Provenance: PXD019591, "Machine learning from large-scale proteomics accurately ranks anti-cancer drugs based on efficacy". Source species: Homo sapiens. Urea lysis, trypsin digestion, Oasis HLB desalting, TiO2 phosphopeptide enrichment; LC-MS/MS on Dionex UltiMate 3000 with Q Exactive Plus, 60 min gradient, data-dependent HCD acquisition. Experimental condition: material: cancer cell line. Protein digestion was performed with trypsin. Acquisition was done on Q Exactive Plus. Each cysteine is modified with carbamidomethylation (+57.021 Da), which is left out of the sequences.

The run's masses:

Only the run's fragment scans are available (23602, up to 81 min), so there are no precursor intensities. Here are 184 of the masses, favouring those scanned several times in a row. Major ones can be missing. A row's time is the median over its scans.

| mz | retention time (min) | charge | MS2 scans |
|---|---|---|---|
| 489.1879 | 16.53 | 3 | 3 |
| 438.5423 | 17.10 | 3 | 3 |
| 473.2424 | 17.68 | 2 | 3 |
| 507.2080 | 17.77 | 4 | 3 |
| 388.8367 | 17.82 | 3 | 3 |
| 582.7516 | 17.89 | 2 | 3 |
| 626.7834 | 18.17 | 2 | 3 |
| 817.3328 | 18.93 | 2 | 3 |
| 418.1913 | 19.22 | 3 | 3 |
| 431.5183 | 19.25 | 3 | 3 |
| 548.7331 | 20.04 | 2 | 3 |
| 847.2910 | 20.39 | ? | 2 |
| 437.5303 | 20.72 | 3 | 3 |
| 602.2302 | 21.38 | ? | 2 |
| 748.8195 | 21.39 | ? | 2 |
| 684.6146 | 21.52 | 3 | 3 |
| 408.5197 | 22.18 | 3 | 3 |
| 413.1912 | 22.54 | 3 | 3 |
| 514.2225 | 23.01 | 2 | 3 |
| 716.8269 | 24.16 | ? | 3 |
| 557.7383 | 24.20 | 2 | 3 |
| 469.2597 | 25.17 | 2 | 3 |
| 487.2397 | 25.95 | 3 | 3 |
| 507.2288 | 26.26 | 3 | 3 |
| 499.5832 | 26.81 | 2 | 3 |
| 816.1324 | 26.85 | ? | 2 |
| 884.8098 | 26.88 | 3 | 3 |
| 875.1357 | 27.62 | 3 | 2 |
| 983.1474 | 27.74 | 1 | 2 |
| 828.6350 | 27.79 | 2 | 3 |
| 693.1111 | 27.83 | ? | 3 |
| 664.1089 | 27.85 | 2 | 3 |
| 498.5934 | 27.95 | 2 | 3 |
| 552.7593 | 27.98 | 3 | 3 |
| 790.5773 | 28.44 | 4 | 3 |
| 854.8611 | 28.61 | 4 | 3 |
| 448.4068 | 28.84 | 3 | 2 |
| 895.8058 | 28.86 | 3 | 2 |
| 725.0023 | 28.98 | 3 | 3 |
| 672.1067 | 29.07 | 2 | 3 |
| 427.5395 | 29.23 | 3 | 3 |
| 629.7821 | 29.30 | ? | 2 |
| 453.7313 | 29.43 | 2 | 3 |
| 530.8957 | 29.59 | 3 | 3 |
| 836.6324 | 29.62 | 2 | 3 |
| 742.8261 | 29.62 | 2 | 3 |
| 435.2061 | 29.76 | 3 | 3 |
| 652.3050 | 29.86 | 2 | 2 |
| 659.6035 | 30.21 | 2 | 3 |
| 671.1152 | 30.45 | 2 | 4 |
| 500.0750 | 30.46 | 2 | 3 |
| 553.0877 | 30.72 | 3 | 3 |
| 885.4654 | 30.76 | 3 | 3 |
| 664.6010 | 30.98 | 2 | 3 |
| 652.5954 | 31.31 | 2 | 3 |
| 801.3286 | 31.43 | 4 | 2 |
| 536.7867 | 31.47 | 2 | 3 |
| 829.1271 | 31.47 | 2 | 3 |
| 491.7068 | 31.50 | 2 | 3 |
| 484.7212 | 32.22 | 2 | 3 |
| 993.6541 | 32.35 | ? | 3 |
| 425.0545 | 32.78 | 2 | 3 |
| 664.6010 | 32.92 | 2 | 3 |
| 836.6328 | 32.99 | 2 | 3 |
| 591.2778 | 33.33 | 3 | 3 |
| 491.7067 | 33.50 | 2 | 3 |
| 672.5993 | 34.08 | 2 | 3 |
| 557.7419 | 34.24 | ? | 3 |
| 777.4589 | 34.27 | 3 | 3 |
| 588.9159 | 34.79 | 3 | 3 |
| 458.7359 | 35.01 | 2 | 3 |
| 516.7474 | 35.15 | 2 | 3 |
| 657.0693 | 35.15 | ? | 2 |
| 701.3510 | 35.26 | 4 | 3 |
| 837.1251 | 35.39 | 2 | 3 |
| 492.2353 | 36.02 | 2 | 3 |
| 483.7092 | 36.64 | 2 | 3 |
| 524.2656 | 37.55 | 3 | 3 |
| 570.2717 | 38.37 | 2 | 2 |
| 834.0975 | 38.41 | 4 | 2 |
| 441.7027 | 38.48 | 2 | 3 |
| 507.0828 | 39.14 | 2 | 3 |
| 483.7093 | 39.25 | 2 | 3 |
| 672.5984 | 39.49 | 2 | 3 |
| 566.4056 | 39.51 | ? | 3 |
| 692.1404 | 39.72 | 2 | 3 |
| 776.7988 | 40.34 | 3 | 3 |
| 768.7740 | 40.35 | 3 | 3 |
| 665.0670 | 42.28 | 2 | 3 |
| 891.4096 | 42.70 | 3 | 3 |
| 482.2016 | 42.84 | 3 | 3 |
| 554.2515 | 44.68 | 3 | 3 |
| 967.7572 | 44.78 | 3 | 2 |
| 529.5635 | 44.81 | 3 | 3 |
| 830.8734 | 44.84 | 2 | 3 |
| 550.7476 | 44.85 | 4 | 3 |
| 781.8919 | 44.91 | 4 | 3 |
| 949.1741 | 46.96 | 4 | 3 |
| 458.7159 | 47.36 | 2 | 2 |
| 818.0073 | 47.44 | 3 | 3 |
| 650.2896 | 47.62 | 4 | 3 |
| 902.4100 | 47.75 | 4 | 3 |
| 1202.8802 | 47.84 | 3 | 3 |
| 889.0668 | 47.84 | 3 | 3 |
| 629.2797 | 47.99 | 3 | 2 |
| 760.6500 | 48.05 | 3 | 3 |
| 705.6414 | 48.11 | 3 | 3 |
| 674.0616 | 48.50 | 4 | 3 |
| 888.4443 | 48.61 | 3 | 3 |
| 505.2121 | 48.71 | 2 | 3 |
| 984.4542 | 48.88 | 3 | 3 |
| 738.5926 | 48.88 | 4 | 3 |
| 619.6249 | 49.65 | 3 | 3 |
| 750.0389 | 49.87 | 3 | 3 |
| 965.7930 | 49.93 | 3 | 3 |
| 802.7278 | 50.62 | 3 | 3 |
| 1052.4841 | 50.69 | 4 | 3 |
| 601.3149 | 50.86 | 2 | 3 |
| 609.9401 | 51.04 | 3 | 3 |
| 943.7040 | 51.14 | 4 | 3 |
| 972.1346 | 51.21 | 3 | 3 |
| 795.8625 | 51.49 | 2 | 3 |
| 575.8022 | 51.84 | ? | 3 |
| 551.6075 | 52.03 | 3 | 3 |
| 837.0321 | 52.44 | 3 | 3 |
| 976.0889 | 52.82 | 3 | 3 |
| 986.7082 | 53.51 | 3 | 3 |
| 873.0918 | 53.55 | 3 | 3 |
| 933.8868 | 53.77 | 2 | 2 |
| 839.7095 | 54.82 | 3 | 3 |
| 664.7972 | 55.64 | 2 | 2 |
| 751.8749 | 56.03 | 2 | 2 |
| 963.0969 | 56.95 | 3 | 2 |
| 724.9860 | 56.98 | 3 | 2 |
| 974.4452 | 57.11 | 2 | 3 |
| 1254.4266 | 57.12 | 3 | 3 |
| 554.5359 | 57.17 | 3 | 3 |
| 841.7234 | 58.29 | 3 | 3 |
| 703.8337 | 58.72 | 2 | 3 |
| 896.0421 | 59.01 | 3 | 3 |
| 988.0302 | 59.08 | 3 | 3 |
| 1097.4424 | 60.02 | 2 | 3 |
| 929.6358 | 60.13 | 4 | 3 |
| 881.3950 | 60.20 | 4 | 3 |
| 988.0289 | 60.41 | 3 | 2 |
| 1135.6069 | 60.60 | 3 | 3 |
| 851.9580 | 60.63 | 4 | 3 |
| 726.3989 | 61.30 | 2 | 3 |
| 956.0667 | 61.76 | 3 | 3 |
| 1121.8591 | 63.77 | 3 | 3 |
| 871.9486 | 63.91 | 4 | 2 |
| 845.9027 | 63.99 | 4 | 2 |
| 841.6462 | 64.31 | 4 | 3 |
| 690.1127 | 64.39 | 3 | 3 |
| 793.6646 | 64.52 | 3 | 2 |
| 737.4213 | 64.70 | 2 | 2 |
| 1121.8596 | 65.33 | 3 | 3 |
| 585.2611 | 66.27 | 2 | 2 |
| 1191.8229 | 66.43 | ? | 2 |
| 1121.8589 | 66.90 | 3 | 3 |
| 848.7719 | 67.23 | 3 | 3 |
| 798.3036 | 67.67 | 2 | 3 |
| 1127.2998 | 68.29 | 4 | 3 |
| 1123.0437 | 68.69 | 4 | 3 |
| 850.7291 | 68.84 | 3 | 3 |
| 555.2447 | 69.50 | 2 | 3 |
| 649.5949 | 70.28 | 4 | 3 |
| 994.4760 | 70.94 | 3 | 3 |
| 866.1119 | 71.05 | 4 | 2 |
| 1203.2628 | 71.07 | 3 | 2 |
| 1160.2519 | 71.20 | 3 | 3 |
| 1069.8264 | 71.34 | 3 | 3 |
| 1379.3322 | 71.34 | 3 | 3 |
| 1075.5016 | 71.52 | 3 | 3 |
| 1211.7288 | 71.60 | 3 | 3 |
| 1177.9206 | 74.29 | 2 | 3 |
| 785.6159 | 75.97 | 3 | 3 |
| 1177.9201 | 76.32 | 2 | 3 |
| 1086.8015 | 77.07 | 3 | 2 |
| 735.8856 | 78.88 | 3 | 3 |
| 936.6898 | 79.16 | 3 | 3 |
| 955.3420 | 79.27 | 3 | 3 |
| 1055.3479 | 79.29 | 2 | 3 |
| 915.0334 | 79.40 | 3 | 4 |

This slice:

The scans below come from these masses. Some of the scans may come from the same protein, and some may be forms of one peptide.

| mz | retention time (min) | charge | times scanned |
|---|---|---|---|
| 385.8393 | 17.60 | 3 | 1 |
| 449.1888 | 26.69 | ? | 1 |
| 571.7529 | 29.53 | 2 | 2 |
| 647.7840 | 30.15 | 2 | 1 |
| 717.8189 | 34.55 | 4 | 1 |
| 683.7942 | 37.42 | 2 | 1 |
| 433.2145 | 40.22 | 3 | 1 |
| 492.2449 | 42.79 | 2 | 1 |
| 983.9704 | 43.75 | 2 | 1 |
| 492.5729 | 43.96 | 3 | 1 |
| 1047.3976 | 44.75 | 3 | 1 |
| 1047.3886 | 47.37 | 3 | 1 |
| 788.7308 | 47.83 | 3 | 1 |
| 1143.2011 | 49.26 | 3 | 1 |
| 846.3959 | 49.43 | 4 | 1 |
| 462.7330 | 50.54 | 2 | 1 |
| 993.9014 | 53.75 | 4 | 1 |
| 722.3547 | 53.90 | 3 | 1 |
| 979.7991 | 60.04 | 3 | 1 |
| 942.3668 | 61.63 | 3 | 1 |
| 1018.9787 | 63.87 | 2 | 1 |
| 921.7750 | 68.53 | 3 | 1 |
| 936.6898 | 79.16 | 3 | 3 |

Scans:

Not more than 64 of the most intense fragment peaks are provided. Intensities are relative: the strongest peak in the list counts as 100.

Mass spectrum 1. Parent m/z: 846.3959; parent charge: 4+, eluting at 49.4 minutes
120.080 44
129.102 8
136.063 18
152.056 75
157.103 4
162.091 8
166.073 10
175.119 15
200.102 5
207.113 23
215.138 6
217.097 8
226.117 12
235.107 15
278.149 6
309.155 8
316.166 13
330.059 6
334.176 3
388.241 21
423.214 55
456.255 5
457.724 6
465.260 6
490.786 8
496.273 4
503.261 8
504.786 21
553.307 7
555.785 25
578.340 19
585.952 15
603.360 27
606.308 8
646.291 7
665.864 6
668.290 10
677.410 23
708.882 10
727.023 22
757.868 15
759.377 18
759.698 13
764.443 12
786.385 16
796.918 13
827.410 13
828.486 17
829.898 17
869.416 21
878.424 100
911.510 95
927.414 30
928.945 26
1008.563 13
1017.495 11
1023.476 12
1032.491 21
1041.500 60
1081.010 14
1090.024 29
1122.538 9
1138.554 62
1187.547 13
Proposed peptide: FSVIRPQT(ph)PPPQTPSSCLTPVS(ph)PGTSDGRR (fairly confident, 90%)
From: Structure-specific endonuclease subunit SLX4 (SLX4, Q8IY92)
Peak annotations: y17-H3PO4++ at 878.424 | b8-H3PO4+ at 911.510 | y22-H3PO4++ at 1138.554 | y20-H3PO4++ at 1041.500 | y8++ at 423.214 | Imm-F at 120.080 | y17++ at 927.414 | y21-H3PO4++ at 1090.024 | b5+ at 603.360 | y18-H3PO4++ at 928.945 | y11-H3PO4++ at 555.785 | a2+ at 207.113 | y3+ at 388.241 | b9-H3PO4++ at 504.786 | y16-H3PO4++ at 829.898 | y15-H3PO4++ at 786.385 | b2+ at 235.107 | y1+ at 175.119 | y22++ at 1187.547 | y8-H2O+ at 827.410 | b9-H3PO4+ at 1008.563 | b3-H2O+ at 316.166 | PQ internal at 226.117 | y12-H3PO4++ at 606.308 | b2-H2O+ at 217.097 | y12-H2O++ at 646.291 | b10-H3PO4++ at 553.307 | y9-H3PO4++ at 457.724 | LT internal at 215.138 | b12-H3PO4++ at 665.864 | b8-H3PO4++ at 456.255 | b3+ at 334.176

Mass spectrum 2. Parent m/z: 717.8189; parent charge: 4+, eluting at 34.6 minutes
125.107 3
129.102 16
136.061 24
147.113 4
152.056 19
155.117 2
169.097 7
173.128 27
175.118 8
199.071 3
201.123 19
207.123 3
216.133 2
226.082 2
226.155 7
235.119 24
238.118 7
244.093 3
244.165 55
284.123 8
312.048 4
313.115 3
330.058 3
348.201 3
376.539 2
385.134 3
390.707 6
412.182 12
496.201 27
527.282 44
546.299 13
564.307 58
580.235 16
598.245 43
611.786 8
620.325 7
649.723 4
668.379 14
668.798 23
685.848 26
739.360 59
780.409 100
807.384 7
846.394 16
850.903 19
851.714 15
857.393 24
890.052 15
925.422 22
Proposed peptide: LSPERSS(ph)DSESNENEPHLPHGVSQR (doubtful, 30%); else LSPERS(ph)SDSESNENEPHLPHGVSQR (doubtful, 25%); else LSPERSSDS(ph)ESNENEPHLPHGVSQR (doubtful, 20%); else LS(ph)PERSSDSESNENEPHLPHGVSQR (doubtful, 5%)
These differ only in where the modification sits.
From: Zinc phosphodiesterase ELAC protein 2 (ELAC2, Q9BQ52)
Peak annotations (first sequence): y7+ at 780.409 | y10++ at 564.307 | a2+ at 173.128 | y12++ at 685.848 | PH internal at 235.119 | y15++ at 850.903 | b2+ at 201.123 | y23+++ at 890.052 | y5+ at 546.299 | y1+ at 175.118 | y14++ at 807.384 | y7++ at 390.707 | PHL internal at 348.201 | NE internal at 244.093 | PH-CO internal at 207.123 | y10+++ at 376.539 | NE-H2O internal at 226.082

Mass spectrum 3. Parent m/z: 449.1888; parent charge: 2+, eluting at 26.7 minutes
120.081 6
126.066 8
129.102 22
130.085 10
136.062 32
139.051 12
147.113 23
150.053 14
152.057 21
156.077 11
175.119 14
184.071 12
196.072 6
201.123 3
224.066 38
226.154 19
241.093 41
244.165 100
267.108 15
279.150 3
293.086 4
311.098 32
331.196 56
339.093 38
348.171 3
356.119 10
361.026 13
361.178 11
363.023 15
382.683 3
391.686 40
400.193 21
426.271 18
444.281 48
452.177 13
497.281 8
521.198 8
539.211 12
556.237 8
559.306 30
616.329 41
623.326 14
Proposed peptide: S(ph)NGDLSPK (confident, 99%)
From: MARCKS-related protein (MARCKSL1, P49006)
Peak annotations: y2+ at 244.165 | y3+ at 331.196 | y4+ at 444.281 | y6+ at 616.329 | b3-H3PO4+ at 241.093 | y5+ at 559.306 | y1+ at 147.113 | y1-H2O+ at 129.102 | y2-H2O+ at 226.154 | y4-H2O+ at 426.271 | b2-H3PO4+ at 184.071 | y1-NH3+ at 130.085 | b4-H3PO4+ at 356.119 | b6-H3PO4+ at 556.237 | LS internal at 201.123

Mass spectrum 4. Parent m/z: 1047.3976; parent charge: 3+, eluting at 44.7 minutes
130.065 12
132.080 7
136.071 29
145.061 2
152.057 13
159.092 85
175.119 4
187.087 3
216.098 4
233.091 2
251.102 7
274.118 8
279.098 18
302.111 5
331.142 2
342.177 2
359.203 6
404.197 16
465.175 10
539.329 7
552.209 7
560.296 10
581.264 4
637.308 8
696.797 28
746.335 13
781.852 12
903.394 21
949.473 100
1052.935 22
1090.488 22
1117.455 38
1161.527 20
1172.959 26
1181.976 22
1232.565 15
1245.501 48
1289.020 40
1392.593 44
Proposed peptide: YDWSGAEES(ph)DDENAVCAAQNCQRPCK (confident, 99%)
From: Lysine-specific demethylase 5A (KDM5A, P29375)
Peak annotations: Imm-W at 159.092 | y11+ at 1392.593 | y19-H3PO4++ at 1117.455 | y11++ at 696.797 | y8+ at 1090.488 | y20-H3PO4++ at 1181.976 | y18-H3PO4++ at 1052.935 | y15++ at 903.394 | y9+ at 1161.527 | b2+ at 279.098 | y3+ at 404.197 | y10+ at 1232.565 | y12++ at 746.335 | y13++ at 781.852 | b3+ at 465.175 | y4+ at 560.296 | WS internal at 274.118 | a2+ at 251.102 | b4+ at 552.209 | DW internal at 302.111 | SGA internal at 216.098 | y9++ at 581.264 | WSG internal at 331.142 | SG internal at 145.061

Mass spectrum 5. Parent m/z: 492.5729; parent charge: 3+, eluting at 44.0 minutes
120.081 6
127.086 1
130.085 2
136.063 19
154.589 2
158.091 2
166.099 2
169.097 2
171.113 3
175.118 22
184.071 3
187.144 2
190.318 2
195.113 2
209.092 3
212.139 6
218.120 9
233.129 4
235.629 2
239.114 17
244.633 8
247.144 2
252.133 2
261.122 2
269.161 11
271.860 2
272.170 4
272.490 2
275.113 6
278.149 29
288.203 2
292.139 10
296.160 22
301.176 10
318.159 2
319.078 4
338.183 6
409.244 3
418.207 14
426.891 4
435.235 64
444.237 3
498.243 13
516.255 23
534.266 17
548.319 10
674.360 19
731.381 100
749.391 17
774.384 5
Proposed peptide: HTPPTIGGS(ph)LPYR (confident, 99%)
From: Abl interactor 2 (ABI2, Q9NYB9)
Peak annotations: y7-H3PO4+ at 731.381 | y3+ at 435.235 | TPP-H2O internal at 278.149 | b5-H2O+ at 516.255 | y1+ at 175.118 | TPP internal at 296.160 | y6-H3PO4+ at 674.360 | b5+ at 534.266 | b2+ at 239.114 | y3-NH3+ at 418.207 | y4+ at 548.319 | y3++ at 218.120 | y2+ at 338.183 | PY-CO internal at 233.129 | IG internal at 171.113 | PPTI internal at 409.244 | PY internal at 261.122 | PP internal at 195.113 | y1-NH3+ at 158.091 | b3-H2O+ at 318.159

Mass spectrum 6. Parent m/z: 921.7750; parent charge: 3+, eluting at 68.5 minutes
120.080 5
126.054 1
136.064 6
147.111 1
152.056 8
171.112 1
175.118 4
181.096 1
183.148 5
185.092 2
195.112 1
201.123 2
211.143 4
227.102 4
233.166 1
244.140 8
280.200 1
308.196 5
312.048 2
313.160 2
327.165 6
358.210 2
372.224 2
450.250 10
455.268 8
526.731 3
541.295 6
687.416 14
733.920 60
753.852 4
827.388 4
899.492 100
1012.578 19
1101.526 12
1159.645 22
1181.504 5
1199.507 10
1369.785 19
Proposed peptide: RSS(ph)KSFS(ph)LDEPPLFIPDNIATIR (doubtful, 30%); else RSS(ph)KS(ph)FSLDEPPLFIPDNIATIR (doubtful, 30%); else RSSKS(ph)FS(ph)LDEPPLFIPDNIATIR (doubtful, 10%); else RS(ph)SKSFS(ph)LDEPPLFIPDNIATIR (doubtful, 10%)
These differ only in where the modification sits.
From: PHD finger protein 3 (PHF3, Q92576), if the peptide is right
Peak annotations (first sequence): y8+ at 899.492 | y13++ at 733.920 | y10+ at 1159.645 | y9+ at 1012.578 | y12+ at 1369.785 | y6+ at 687.416 | b10-H3PO4+ at 1199.507 | y8++ at 450.250 | PPLF internal at 455.268 | b2+ at 244.140 | PPL internal at 308.196 | Imm-F at 120.080 | PL-CO internal at 183.148 | PL internal at 211.143 | y1+ at 175.118 | b14-H3PO4++ at 827.388 | EP internal at 227.102 | b13-H3PO4++ at 753.852 | y3-NH3+ at 372.224 | PLF internal at 358.210 | b3-H3PO4+ at 313.160 | PP internal at 195.112

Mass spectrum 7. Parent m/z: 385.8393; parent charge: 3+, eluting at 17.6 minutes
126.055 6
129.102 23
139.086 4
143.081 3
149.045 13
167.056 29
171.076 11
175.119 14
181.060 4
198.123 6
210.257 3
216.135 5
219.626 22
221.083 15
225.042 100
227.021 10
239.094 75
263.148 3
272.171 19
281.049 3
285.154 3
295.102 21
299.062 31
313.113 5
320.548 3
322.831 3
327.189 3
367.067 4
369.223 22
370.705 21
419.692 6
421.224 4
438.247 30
Proposed peptide: ESTSSKS(ph)PPR (fairly confident, 95%)
From: General transcription factor II-I (GTF2I, P78347)
Peak annotations: y4-H3PO4+ at 438.247 | y3+ at 369.223 | y4-H3PO4++ at 219.626 | y7-H3PO4++ at 370.705 | y2+ at 272.171 | y1+ at 175.119 | y7++ at 419.692 | y8-H3PO4++ at 421.224 | y6-H3PO4++ at 327.189

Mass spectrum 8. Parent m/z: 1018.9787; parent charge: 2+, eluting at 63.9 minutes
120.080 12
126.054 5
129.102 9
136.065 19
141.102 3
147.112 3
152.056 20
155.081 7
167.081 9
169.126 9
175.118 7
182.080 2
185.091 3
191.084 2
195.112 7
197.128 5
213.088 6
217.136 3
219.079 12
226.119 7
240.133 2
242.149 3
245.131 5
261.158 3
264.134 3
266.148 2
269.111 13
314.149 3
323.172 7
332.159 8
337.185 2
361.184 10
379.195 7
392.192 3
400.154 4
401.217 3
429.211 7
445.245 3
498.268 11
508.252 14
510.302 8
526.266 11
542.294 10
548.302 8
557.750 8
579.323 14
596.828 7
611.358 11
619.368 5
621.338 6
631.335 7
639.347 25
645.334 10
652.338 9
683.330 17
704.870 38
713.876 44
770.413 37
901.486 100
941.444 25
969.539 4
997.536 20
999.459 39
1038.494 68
Proposed peptide: KQGPVS(ph)PGPAPPPSFIMSY (confident, 99%)
From: Lysine-specific demethylase 5A (KDM5A, P29375)
Peak annotations: b10-H3PO4+ at 901.486 | y9+ at 1038.494 | b15-H3PO4++ at 713.876 | b10+ at 999.459 | b16-H3PO4++ at 770.413 | PPPSFI internal at 639.347 | y8+ at 941.444 | b6-H3PO4+ at 579.323 | y2+ at 269.111 | MS internal at 219.079 | Imm-F at 120.080 | PPPSF internal at 526.266 | PPSFI internal at 542.294 | PS-H2O internal at 167.081 | PSF internal at 332.159 | b5+ at 510.302 | b12-H3PO4++ at 548.302 | PP internal at 195.112 | PPPS internal at 379.195 | GPA internal at 226.119 | b13-H3PO4++ at 596.828 | PPSF internal at 429.211 | PGPA internal at 323.172 | GP internal at 155.081 | IM internal at 245.131 | PV internal at 197.128 | y3+ at 400.154 | PSFI internal at 445.245 | IM-CO internal at 217.136 | FI internal at 261.158 | PSF-H2O internal at 314.149 | PS internal at 185.091 | b2-NH3+ at 240.133 | PAP internal at 266.148 | MS-CO internal at 191.084 | y1+ at 182.080

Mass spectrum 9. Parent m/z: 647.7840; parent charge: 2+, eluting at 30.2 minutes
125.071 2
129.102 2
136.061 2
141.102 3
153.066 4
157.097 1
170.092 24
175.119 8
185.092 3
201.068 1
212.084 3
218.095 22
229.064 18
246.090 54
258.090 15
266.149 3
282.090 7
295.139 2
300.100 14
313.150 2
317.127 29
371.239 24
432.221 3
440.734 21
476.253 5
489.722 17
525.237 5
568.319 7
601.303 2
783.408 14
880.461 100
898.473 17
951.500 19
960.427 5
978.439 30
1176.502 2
Proposed peptide: NMAPSQQS(ph)PVR (confident, 98%)
From: Abl interactor 2 (ABI2, Q9NYB9)
Peak annotations: y8-H3PO4+ at 880.461 | b2+ at 246.090 | y8+ at 978.439 | b3+ at 317.127 | y3+ at 371.239 | a2+ at 218.095 | y8-H3PO4++ at 440.734 | y9-H3PO4+ at 951.500 | b2-NH3+ at 229.064 | y8++ at 489.722 | b3-NH3+ at 300.100 | y7-H3PO4+ at 783.408 | y1+ at 175.119 | y5-H3PO4+ at 568.319 | y9++ at 525.237 | y8-H2O+ at 960.427 | y9-H3PO4++ at 476.253 | PS internal at 185.092 | PSQ-H2O internal at 295.139 | PSQ internal at 313.150 | PS-CO internal at 157.097

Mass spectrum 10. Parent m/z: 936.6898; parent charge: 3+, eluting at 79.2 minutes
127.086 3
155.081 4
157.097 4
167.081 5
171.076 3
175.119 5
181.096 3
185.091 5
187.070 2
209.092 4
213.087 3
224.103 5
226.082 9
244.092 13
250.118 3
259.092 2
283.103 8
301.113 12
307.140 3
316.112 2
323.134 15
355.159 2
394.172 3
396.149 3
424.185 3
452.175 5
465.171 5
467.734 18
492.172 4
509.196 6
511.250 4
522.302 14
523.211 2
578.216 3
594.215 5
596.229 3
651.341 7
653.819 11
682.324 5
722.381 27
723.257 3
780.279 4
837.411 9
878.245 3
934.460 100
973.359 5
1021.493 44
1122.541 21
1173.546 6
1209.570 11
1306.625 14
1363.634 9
Proposed peptide: (pyro)-QPNEGSS(ph)S(ph)QEEEGPSTSPDAESLFR (leaning, 80%); else (pyro)-QPNEGS(ph)S(ph)SQEEEGPSTSPDAESLFR (doubtful, 10%); else (pyro)-QPNEGS(ph)SS(ph)QEEEGPSTSPDAESLFR (doubtful, 10%)
These differ only in where the modification sits.
From: Melanoma-associated antigen 4 (MAGEA4, P43358)
Peak annotations (first sequence): y8+ at 934.460 | y9+ at 1021.493 | y6+ at 722.381 | y10+ at 1122.541 | y8++ at 467.734 | b3+ at 323.134 | y4+ at 522.302 | y12+ at 1306.625 | NE internal at 244.092 | NEG internal at 301.113 | y12++ at 653.819 | y11+ at 1209.570 | y7+ at 837.411 | NE-H2O internal at 226.082 | y13+ at 1363.634 | NEG-H2O internal at 283.103 | y5+ at 651.341 | b5+ at 509.196 | y13++ at 682.324 | b4+ at 452.175 | y1+ at 175.119 | PS-H2O internal at 167.081 | PS internal at 185.091 | GP internal at 155.081 | y9++ at 511.250 | PS-CO internal at 157.097 | b2+ at 209.092 | b5-NH3+ at 492.172 | b6+ at 596.229 | a4+ at 424.185 | PD internal at 213.087 | b6-H2O+ at 578.216 | GP-CO internal at 127.086 | a2+ at 181.096 | EE internal at 259.092 | EEG internal at 316.112 | EG internal at 187.070

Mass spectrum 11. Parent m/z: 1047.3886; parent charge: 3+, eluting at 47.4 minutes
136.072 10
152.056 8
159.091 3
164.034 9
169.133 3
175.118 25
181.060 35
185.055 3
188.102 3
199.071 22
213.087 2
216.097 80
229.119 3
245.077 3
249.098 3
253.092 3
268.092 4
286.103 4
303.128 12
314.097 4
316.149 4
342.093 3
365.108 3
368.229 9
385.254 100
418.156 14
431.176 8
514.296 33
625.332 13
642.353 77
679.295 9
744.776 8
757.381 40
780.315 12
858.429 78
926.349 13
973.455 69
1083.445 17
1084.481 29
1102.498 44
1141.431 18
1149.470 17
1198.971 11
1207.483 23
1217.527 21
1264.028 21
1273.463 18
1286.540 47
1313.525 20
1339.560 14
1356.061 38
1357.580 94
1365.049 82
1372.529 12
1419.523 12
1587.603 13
Proposed peptide: SQSDLDDQHDYDS(ph)VAS(ph)DEDTDQEPLR (confident, 99%)
From: ARF GTPase-activating protein GIT1 (GIT1, Q9Y2X7)
Peak annotations: y3+ at 385.254 | y12-H3PO4+ at 1357.580 | b2+ at 216.097 | y7+ at 858.429 | y5+ at 642.353 | y8+ at 973.455 | y11-H3PO4+ at 1286.540 | y9+ at 1102.498 | y6+ at 757.381 | y4+ at 514.296 | y9-H2O+ at 1084.481 | y1+ at 175.118 | b2-NH3+ at 199.071 | y10+ at 1217.527 | b10+ at 1141.431 | b4+ at 418.156 | b14-H3PO4+ at 1587.603 | y5-NH3+ at 625.332 | b3+ at 303.128 | b12+ at 1419.523 | y12-H3PO4++ at 679.295 | y3-NH3+ at 368.229 | b13-H3PO4++ at 744.776 | SDLD internal at 431.176 | SDL internal at 316.149 | b3-NH3+ at 286.103 | HD internal at 253.092 | DL internal at 229.119 | a2+ at 188.102 | DE internal at 245.077

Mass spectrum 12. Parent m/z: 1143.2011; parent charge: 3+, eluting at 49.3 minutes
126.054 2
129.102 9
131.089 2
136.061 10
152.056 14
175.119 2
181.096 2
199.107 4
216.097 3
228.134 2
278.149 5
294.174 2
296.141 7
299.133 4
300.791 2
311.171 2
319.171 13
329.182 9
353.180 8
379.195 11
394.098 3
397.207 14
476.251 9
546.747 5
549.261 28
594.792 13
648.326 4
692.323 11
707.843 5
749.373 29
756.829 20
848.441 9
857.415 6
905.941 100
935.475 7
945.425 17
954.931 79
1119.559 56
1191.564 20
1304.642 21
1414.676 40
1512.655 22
Proposed peptide: KAEFPSSGSNSVLNTPPTTPES(ph)PSSVTVTEGSR (confident, 99%)
From: AT-rich interactive domain-containing protein 4B (ARID4B, Q4LE39)
Peak annotations: y18-H3PO4++ at 905.941 | y18++ at 954.931 | y11+ at 1119.559 | y14-H3PO4+ at 1414.676 | y7+ at 749.373 | y5+ at 549.261 | y14+ at 1512.655 | b13+ at 1304.642 | y14++ at 756.829 | b12+ at 1191.564 | TPPT internal at 397.207 | y12-H3PO4++ at 594.792 | y3+ at 319.171 | y8+ at 848.441 | b4+ at 476.251 | b3+ at 329.182 | y9+ at 935.475 | b17++ at 857.415 | b11++ at 546.747 | y14-H3PO4++ at 707.843 | b5-H2O++ at 278.149 | y6+ at 648.326 | TP internal at 199.107 | PES(ph) internal at 394.098 | y4-NH3++ at 216.097 | TP-H2O internal at 181.096 | b3-H2O+ at 311.171 | LN internal at 228.134 | y1+ at 175.119

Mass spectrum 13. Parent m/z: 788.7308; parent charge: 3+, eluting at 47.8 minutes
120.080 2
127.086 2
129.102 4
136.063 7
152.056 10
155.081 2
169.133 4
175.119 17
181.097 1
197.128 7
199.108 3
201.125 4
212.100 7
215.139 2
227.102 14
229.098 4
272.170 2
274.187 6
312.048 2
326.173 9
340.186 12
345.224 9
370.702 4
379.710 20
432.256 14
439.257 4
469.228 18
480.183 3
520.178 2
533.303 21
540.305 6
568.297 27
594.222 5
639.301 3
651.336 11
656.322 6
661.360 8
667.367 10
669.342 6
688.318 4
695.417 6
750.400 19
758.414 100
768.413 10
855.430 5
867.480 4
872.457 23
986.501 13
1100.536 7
Proposed peptide: VPEIEVTVEGPNNNNPQTSAVR (confident, 99%)
From: General transcription factor II-I (GTF2I, P78347)
Peak annotations: y7+ at 758.414 | b5+ at 568.297 | y8+ at 872.457 | y5+ at 533.303 | y7++ at 379.710 | b7-H2O+ at 750.400 | PEIE internal at 469.228 | y1+ at 175.119 | PE internal at 227.102 | y4+ at 432.256 | y9+ at 986.501 | PEI internal at 340.186 | b7+ at 768.413 | b6+ at 667.367 | b3+ at 326.173 | y3+ at 345.224 | y6+ at 661.360 | y10+ at 1100.536 | b2+ at 197.128 | y2+ at 274.187 | a5+ at 540.305 | PEIEVT internal at 669.342 | y12++ at 656.322 | y8-NH3+ at 855.430 | a2+ at 169.133 | y7-H2O++ at 370.702 | VT internal at 201.125 | b4+ at 439.257 | b8+ at 867.480 | PE-CO internal at 199.108 | GP internal at 155.081 | GP-CO internal at 127.086

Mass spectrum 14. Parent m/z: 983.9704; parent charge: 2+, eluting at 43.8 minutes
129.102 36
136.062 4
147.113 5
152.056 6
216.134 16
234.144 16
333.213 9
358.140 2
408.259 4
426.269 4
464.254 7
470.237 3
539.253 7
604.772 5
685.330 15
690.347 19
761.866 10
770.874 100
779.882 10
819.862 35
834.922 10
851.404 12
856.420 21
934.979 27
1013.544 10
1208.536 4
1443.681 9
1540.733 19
Proposed peptide: LSKPPFQTNPS(ph)PEMVSK (confident, 99%)
From: AT-rich interactive domain-containing protein 4B (ARID4B, Q4LE39)
Peak annotations: y14-H3PO4++ at 770.874 | y1-H2O+ at 129.102 | y14++ at 819.862 | precursor-H3PO4++ at 934.979 | y8-H3PO4+ at 856.420 | y6+ at 690.347 | y14-H3PO4+ at 1540.733 | y2+ at 234.144 | y2-H2O+ at 216.134 | PPFQTN internal at 685.330 | y15-H3PO4++ at 834.922 | b9+ at 1013.544 | y3+ at 333.213 | y13-H3PO4+ at 1443.681 | y4+ at 464.254 | y1+ at 147.113 | b4-H2O+ at 408.259 | b4+ at 426.269 | PPFQ internal at 470.237 | PEM internal at 358.140

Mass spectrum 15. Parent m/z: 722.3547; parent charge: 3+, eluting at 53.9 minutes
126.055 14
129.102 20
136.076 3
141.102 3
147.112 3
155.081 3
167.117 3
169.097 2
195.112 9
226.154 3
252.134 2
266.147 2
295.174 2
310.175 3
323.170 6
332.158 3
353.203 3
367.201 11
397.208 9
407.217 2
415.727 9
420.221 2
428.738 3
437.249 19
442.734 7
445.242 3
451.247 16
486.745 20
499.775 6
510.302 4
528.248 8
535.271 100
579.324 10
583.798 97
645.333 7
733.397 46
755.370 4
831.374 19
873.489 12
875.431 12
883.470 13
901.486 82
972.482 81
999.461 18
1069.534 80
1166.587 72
Against scan 8, this peptide measures about 128.10 Da heavier. The peaks in common include that scan's b5+ and b10+. Shifted by that mass: scan 8's y1+ to 310.175 (y2+ here), y2+ to 397.208 (y3+ here), y3+ to 528.248 (y4+ here), y8+ to 1069.534 (y9+ here), y9+ to 1166.587 (y10+ here).
Proposed peptide: KQGPVS(ph)PGPAPPPSFIMSYK (confident, 99%)
From: Lysine-specific demethylase 5A (KDM5A, P29375)
Peak annotations: y9++ at 535.271 | y10++ at 583.798 | b10-H3PO4+ at 901.486 | y8+ at 972.482 | y9+ at 1069.534 | y10+ at 1166.587 | b8-H3PO4+ at 733.397 | y8++ at 486.745 | y1-H2O+ at 129.102 | b8+ at 831.374 | b10+ at 999.461 | b10-H3PO4++ at 451.247 | y7+ at 875.431 | b8-H3PO4++ at 367.201 | b6-H3PO4+ at 579.324 | y3+ at 397.208 | PP internal at 195.112 | b9-H3PO4++ at 415.727 | y4+ at 528.248 | b11-H3PO4++ at 499.775 | PGPA internal at 323.170 | b5+ at 510.302 | y2+ at 310.175 | PA-CO internal at 141.102 | PP-CO internal at 167.117 | y1+ at 147.112 | PSFI internal at 445.242 | Imm-Y at 136.076 | PSF internal at 332.158 | GP internal at 155.081 | PA internal at 169.097 | PGPAP internal at 420.221 | PGP internal at 252.134 | PAP internal at 266.147

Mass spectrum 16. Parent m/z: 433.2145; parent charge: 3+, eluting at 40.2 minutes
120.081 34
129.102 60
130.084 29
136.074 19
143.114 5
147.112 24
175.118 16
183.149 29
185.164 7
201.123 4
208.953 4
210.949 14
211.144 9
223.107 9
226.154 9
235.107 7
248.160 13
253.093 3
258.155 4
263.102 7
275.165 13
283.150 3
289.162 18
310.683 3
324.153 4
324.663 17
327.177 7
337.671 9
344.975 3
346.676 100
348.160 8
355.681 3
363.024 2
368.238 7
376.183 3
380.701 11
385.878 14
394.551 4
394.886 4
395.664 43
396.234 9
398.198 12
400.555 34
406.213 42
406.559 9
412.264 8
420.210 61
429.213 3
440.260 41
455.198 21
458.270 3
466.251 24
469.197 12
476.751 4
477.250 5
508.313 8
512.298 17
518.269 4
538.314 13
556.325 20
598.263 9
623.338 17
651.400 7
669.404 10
Proposed peptide: RTS(ph)IHDFLTK (fairly confident, 95%)
From: Girdin (CCDC88A, Q3V6T2)
Peak annotations: b6-H3PO4++ at 346.676 | b7-H3PO4++ at 420.210 | y1-H2O+ at 129.102 | b6++ at 395.664 | b4-H3PO4+ at 440.260 | Imm-F at 120.081 | precursor-H3PO4+++ at 400.555 | y1-NH3+ at 130.084 | y1+ at 147.112 | b5-H3PO4++ at 289.162 | y5+ at 623.338 | y2+ at 248.160 | b7++ at 469.197 | y6++ at 380.701 | y4+ at 508.313 | DF internal at 263.102 | b3-H3PO4+ at 327.177 | DF-CO internal at 235.107 | b8-H3PO4++ 13C at 477.250 | b8-H3PO4++ at 476.751 | b2+ at 258.155 | DFL internal at 376.183 | HD internal at 253.093

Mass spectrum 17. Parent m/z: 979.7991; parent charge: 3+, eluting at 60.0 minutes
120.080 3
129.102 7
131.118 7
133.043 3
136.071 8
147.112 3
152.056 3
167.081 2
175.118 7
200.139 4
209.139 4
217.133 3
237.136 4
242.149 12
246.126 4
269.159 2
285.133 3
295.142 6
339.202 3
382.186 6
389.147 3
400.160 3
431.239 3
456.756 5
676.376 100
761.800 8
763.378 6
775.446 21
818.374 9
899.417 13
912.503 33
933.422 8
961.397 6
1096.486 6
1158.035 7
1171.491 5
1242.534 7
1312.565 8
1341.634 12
Proposed peptide: LQPFHSTELEDDAIY(ph)SVHVPAGLYR (leaning, 65%); else LQPFHSTELEDDAIYS(ph)VHVPAGLYR (doubtful, 25%)
These differ only in where the modification sits.
From: ARF GTPase-activating protein GIT1 (GIT1, Q9Y2X7)
Peak annotations (first sequence): y6+ at 676.376 | y8+ at 912.503 | y7+ at 775.446 | y23+++ at 899.417 | b2+ at 242.149 | y11+ at 1341.634 | y20++ at 1158.035 | y1+ at 175.118 | PFH internal at 382.186 | y13++ at 763.378 | y8++ at 456.756 | VH-CO internal at 209.139 | VH internal at 237.136 | Imm-F at 120.080 | b3+ at 339.202 | FH internal at 285.133

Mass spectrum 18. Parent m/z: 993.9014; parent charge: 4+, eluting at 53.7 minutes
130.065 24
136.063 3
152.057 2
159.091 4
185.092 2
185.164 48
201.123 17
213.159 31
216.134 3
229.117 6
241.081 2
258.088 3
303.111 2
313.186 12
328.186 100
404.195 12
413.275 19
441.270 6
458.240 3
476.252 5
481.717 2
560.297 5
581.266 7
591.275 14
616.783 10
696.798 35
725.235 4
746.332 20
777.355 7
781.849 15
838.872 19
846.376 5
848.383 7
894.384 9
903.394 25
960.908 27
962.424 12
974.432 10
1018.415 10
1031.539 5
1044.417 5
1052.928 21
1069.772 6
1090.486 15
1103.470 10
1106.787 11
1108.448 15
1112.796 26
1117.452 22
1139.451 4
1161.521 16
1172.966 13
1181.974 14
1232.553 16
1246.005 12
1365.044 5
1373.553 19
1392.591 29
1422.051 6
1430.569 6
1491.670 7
Compared with scan 4, this peptide measures about 832.41 Da heavier. Recurring here: scan 4's y9+, y9++, y10+, y11+, y11++, y12++, y13++ and y15++.
Proposed peptide: VLDIPSKYDWS(ph)GAEES(ph)DDENAVCAAQNCQRPCK (fairly confident, 90%)
From: Lysine-specific demethylase 5A (KDM5A, P29375)
Peak annotations: b3+ at 328.186 | a2+ at 185.164 | y11++ at 696.798 | b2+ at 213.159 | y11+ at 1392.591 | y16++ at 960.908 | y15++ at 903.394 | y19-H3PO4++ at 1117.452 | y18-H3PO4++ at 1052.928 | y12++ at 746.332 | y14++ at 838.872 | a4+ at 413.275 | LD-CO internal at 201.123 | y10+ at 1232.553 | y9+ at 1161.521 | y13++ at 781.849 | y8+ at 1090.486 | y20-H3PO4++ at 1181.974 | PSKYD internal at 591.275 | y3+ at 404.195 | y7+ at 962.424 | y22-H3PO4++ at 1246.005 | PSK internal at 313.186 | y17++ at 1018.415 | y10++ at 616.783 | y15-H2O++ at 894.384 | y6+ at 848.383 | PSKYDW internal at 777.355 | y12+ at 1491.670 | y9++ at 581.266 | LD internal at 229.117 | b4+ at 441.270 | b9+ at 1031.539 | PSKY internal at 476.252 | y4+ at 560.297 | Imm-W at 159.091 | SK internal at 216.134 | PC internal at 258.088 | PS internal at 185.092 | y7++ at 481.717 | CAA internal at 303.111

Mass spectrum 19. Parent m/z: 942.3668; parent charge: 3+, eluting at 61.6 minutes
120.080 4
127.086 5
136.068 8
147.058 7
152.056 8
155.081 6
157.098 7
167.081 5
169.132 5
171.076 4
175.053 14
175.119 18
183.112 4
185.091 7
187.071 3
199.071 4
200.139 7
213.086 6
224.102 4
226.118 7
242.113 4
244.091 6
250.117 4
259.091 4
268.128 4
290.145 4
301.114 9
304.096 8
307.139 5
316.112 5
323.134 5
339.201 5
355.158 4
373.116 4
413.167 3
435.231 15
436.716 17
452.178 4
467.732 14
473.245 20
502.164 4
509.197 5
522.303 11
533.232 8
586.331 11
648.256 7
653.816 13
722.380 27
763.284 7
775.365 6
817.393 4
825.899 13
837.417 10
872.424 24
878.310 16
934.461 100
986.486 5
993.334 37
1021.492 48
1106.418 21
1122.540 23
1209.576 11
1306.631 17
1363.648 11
Proposed peptide: QPNEGS(ph)SS(ph)QEEEGPSTSPDAESLFR (doubtful, 30%); else QPNEGSS(ph)S(ph)QEEEGPSTSPDAESLFR (doubtful, 30%); else QPNEGS(ph)S(ph)SQEEEGPSTSPDAESLFR (doubtful, 30%)
These differ only in where the modification sits.
From: Melanoma-associated antigen 4 (MAGEA4, P43358)
Peak annotations (first sequence): y8+ at 934.461 | y9+ at 1021.492 | y6+ at 722.380 | y10+ at 1122.540 | y1+ at 175.119 | y12+ at 1306.631 | y8++ at 467.732 | y12++ at 653.816 | y4+ at 522.303 | y13+ at 1363.648 | y11+ at 1209.576 | y7+ at 837.417 | NEG internal at 301.114 | PS-CO internal at 157.098 | b2+ at 226.118 | PS internal at 185.091 | GP internal at 155.081 | NE internal at 244.091 | PD internal at 213.086 | PS-H2O internal at 167.081 | b3-NH3+ at 323.134 | b5-NH3+ at 509.197 | GP-CO internal at 127.086 | EEG internal at 316.112 | b4-NH3+ at 452.178 | Imm-F at 120.080 | EE internal at 259.091 | GPS-H2O internal at 224.102 | GPS internal at 242.113 | EEGP internal at 413.167 | EG internal at 187.071

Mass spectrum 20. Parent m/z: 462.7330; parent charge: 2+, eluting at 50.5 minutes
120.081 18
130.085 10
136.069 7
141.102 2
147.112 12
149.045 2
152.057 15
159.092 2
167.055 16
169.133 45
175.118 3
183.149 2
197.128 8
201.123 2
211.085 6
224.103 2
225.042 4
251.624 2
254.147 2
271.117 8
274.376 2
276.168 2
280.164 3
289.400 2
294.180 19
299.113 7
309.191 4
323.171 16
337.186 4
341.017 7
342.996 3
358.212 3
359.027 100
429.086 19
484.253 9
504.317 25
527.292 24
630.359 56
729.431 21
Proposed peptide: PVGS(ph)PLFK (confident, 99%)
From: PHD finger protein 3 (PHF3, Q92576)
Peak annotations: y6-H3PO4+ at 630.359 | a2+ at 169.133 | y4+ at 504.317 | y7-H3PO4+ at 729.431 | y2+ at 294.180 | Imm-F at 120.081 | b4-H3PO4+ at 323.171 | y1+ at 147.112 | y1-NH3+ at 130.085 | b2+ at 197.128 | PLF internal at 358.212 | y2-H2O+ at 276.168 | b3+ at 254.147

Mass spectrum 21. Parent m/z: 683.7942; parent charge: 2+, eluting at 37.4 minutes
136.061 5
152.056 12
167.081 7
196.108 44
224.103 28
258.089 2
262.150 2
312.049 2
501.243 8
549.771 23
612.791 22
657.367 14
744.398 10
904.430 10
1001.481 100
Proposed peptide: TS(ph)PPCSPANLSR (fairly confident, 85%); else T(ph)SPPCSPANLSR (doubtful, 15%)
These differ only in where the modification sits.
From: Choline-phosphate cytidylyltransferase A (PCYT1A, P49585)
Peak annotations (first sequence): y9+ at 1001.481 | y10++ at 549.771 | y6+ at 657.367 | y7+ at 744.398 | y8+ at 904.430 | y9++ at 501.243 | y2+ at 262.150 | PC internal at 258.089

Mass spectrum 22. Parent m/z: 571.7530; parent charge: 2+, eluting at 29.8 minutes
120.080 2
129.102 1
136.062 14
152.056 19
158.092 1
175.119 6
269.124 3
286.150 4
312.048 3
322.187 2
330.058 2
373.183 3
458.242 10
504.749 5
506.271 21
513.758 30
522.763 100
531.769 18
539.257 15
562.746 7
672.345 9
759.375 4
Proposed peptide: ERSPS(ph)PSFR (confident, 98%)
From: Choline-phosphate cytidylyltransferase A (PCYT1A, P49585)
Peak annotations: precursor-H3PO4++ at 522.763 | y4+ at 506.271 | b5-H3PO4+ at 539.257 | y8-H3PO4++ at 458.242 | y6-H3PO4+ at 672.345 | precursor-H2O++ at 562.746 | y1+ at 175.119 | y7-H3PO4+ at 759.375 | b2+ at 286.150 | b2-NH3+ at 269.124 | b3+ at 373.183 | Imm-F at 120.080 | y2+ at 322.187 | y1-NH3+ at 158.092

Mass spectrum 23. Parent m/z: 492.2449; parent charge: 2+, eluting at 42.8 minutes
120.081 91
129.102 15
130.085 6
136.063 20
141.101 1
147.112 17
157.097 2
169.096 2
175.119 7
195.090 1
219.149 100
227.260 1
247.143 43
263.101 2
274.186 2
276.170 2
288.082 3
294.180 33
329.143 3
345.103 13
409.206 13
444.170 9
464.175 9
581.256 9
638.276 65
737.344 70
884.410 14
Proposed peptide: VFVGGDDFK (confident, 99%)
From: Inositol-3-phosphate synthase 1 (ISYNA1, Q9NPH2)
Peak annotations: a2+ at 219.149 | Imm-F at 120.081 | y7+ at 737.344 | y6+ at 638.276 | b2+ at 247.143 | y2+ at 294.180 | y1+ at 147.112 | y1-H2O+ at 129.102 | y8+ at 884.410 | y3+ at 409.206 | GGDD internal at 345.103 | y5+ at 581.256 | y1-NH3+ at 130.085 | VGGD internal at 329.143 | GDD internal at 288.082 | DF internal at 263.101 | VG internal at 157.097 | y2-H2O+ at 276.170

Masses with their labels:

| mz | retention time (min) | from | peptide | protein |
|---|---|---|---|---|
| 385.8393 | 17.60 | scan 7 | ESTSSKS(ph)PPR | GTF2I |
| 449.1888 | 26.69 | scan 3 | S(ph)NGDLSPK | MARCKSL1 |
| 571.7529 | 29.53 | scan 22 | ERSPS(ph)PSFR | PCYT1A |
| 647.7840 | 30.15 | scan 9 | NMAPSQQS(ph)PVR | ABI2 |
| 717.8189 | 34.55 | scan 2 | LSPERSS(ph)DSESNENEPHLPHGVSQR (site uncertain) | ELAC2 |
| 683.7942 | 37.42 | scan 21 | TS(ph)PPCSPANLSR (site uncertain) | PCYT1A |
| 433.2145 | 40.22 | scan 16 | RTS(ph)IHDFLTK | CCDC88A |
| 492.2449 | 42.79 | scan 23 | VFVGGDDFK | ISYNA1 |
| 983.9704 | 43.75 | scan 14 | LSKPPFQTNPS(ph)PEMVSK | ARID4B |
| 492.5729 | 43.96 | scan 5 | HTPPTIGGS(ph)LPYR | ABI2 |
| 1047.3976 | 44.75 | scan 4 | YDWSGAEES(ph)DDENAVCAAQNCQRPCK | KDM5A |
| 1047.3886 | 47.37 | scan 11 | SQSDLDDQHDYDS(ph)VAS(ph)DEDTDQEPLR | GIT1 |
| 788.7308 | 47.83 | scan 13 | VPEIEVTVEGPNNNNPQTSAVR | GTF2I |
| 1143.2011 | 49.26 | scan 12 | KAEFPSSGSNSVLNTPPTTPES(ph)PSSVTVTEGSR | ARID4B |
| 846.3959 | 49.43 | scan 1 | FSVIRPQT(ph)PPPQTPSSCLTPVS(ph)PGTSDGRR | SLX4 |
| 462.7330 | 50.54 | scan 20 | PVGS(ph)PLFK | PHF3 |
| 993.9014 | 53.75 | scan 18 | VLDIPSKYDWS(ph)GAEES(ph)DDENAVCAAQNCQRPCK | KDM5A |
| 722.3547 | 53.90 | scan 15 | KQGPVS(ph)PGPAPPPSFIMSYK | KDM5A |
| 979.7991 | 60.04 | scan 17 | LQPFHSTELEDDAIY(ph)SVHVPAGLYR (site uncertain) | GIT1 |
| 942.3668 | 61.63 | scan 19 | QPNEGS(ph)SS(ph)QEEEGPSTSPDAESLFR (site uncertain) | MAGEA4 |
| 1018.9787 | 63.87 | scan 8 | KQGPVS(ph)PGPAPPPSFIMSY | KDM5A |
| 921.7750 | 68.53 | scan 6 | RSS(ph)KSFS(ph)LDEPPLFIPDNIATIR (only a guess) | PHF3, if the peptide is right |
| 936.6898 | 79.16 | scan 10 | (pyro)-QPNEGSS(ph)S(ph)QEEEGPSTSPDAESLFR (site uncertain) | MAGEA4 |

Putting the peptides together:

- Scans 4, 8, 15 and 18: 4 peptides of Lysine-specific demethylase 5A (KDM5A, P29375). These scans cover residues 1588-1620 and 1661-1680 of its 1690 residues.
- Scans 5 and 9: 2 peptides of Abl interactor 2 (ABI2, Q9NYB9). These scans cover residues 220-230 and 360-372 of its 513 residues.
- Scans 7 and 13: 2 peptides of General transcription factor II-I (GTF2I, P78347). These scans cover residues 681-702 and 817-826 of its 998 residues.
- Scans 11 and 17: 2 peptides of ARF GTPase-activating protein GIT1 (GIT1, Q9Y2X7). These scans cover residues 373-398 and 531-555 of its 761 residues.
- Scans 12 and 14: 2 peptides of AT-rich interactive domain-containing protein 4B (ARID4B, Q4LE39). These scans cover residues 665-681 and 1008-1040 of its 1312 residues.
- Scans 21 and 22: 2 peptides of Choline-phosphate cytidylyltransferase A (PCYT1A, P49585). These scans cover residues 327-335 and 342-353 of its 367 residues.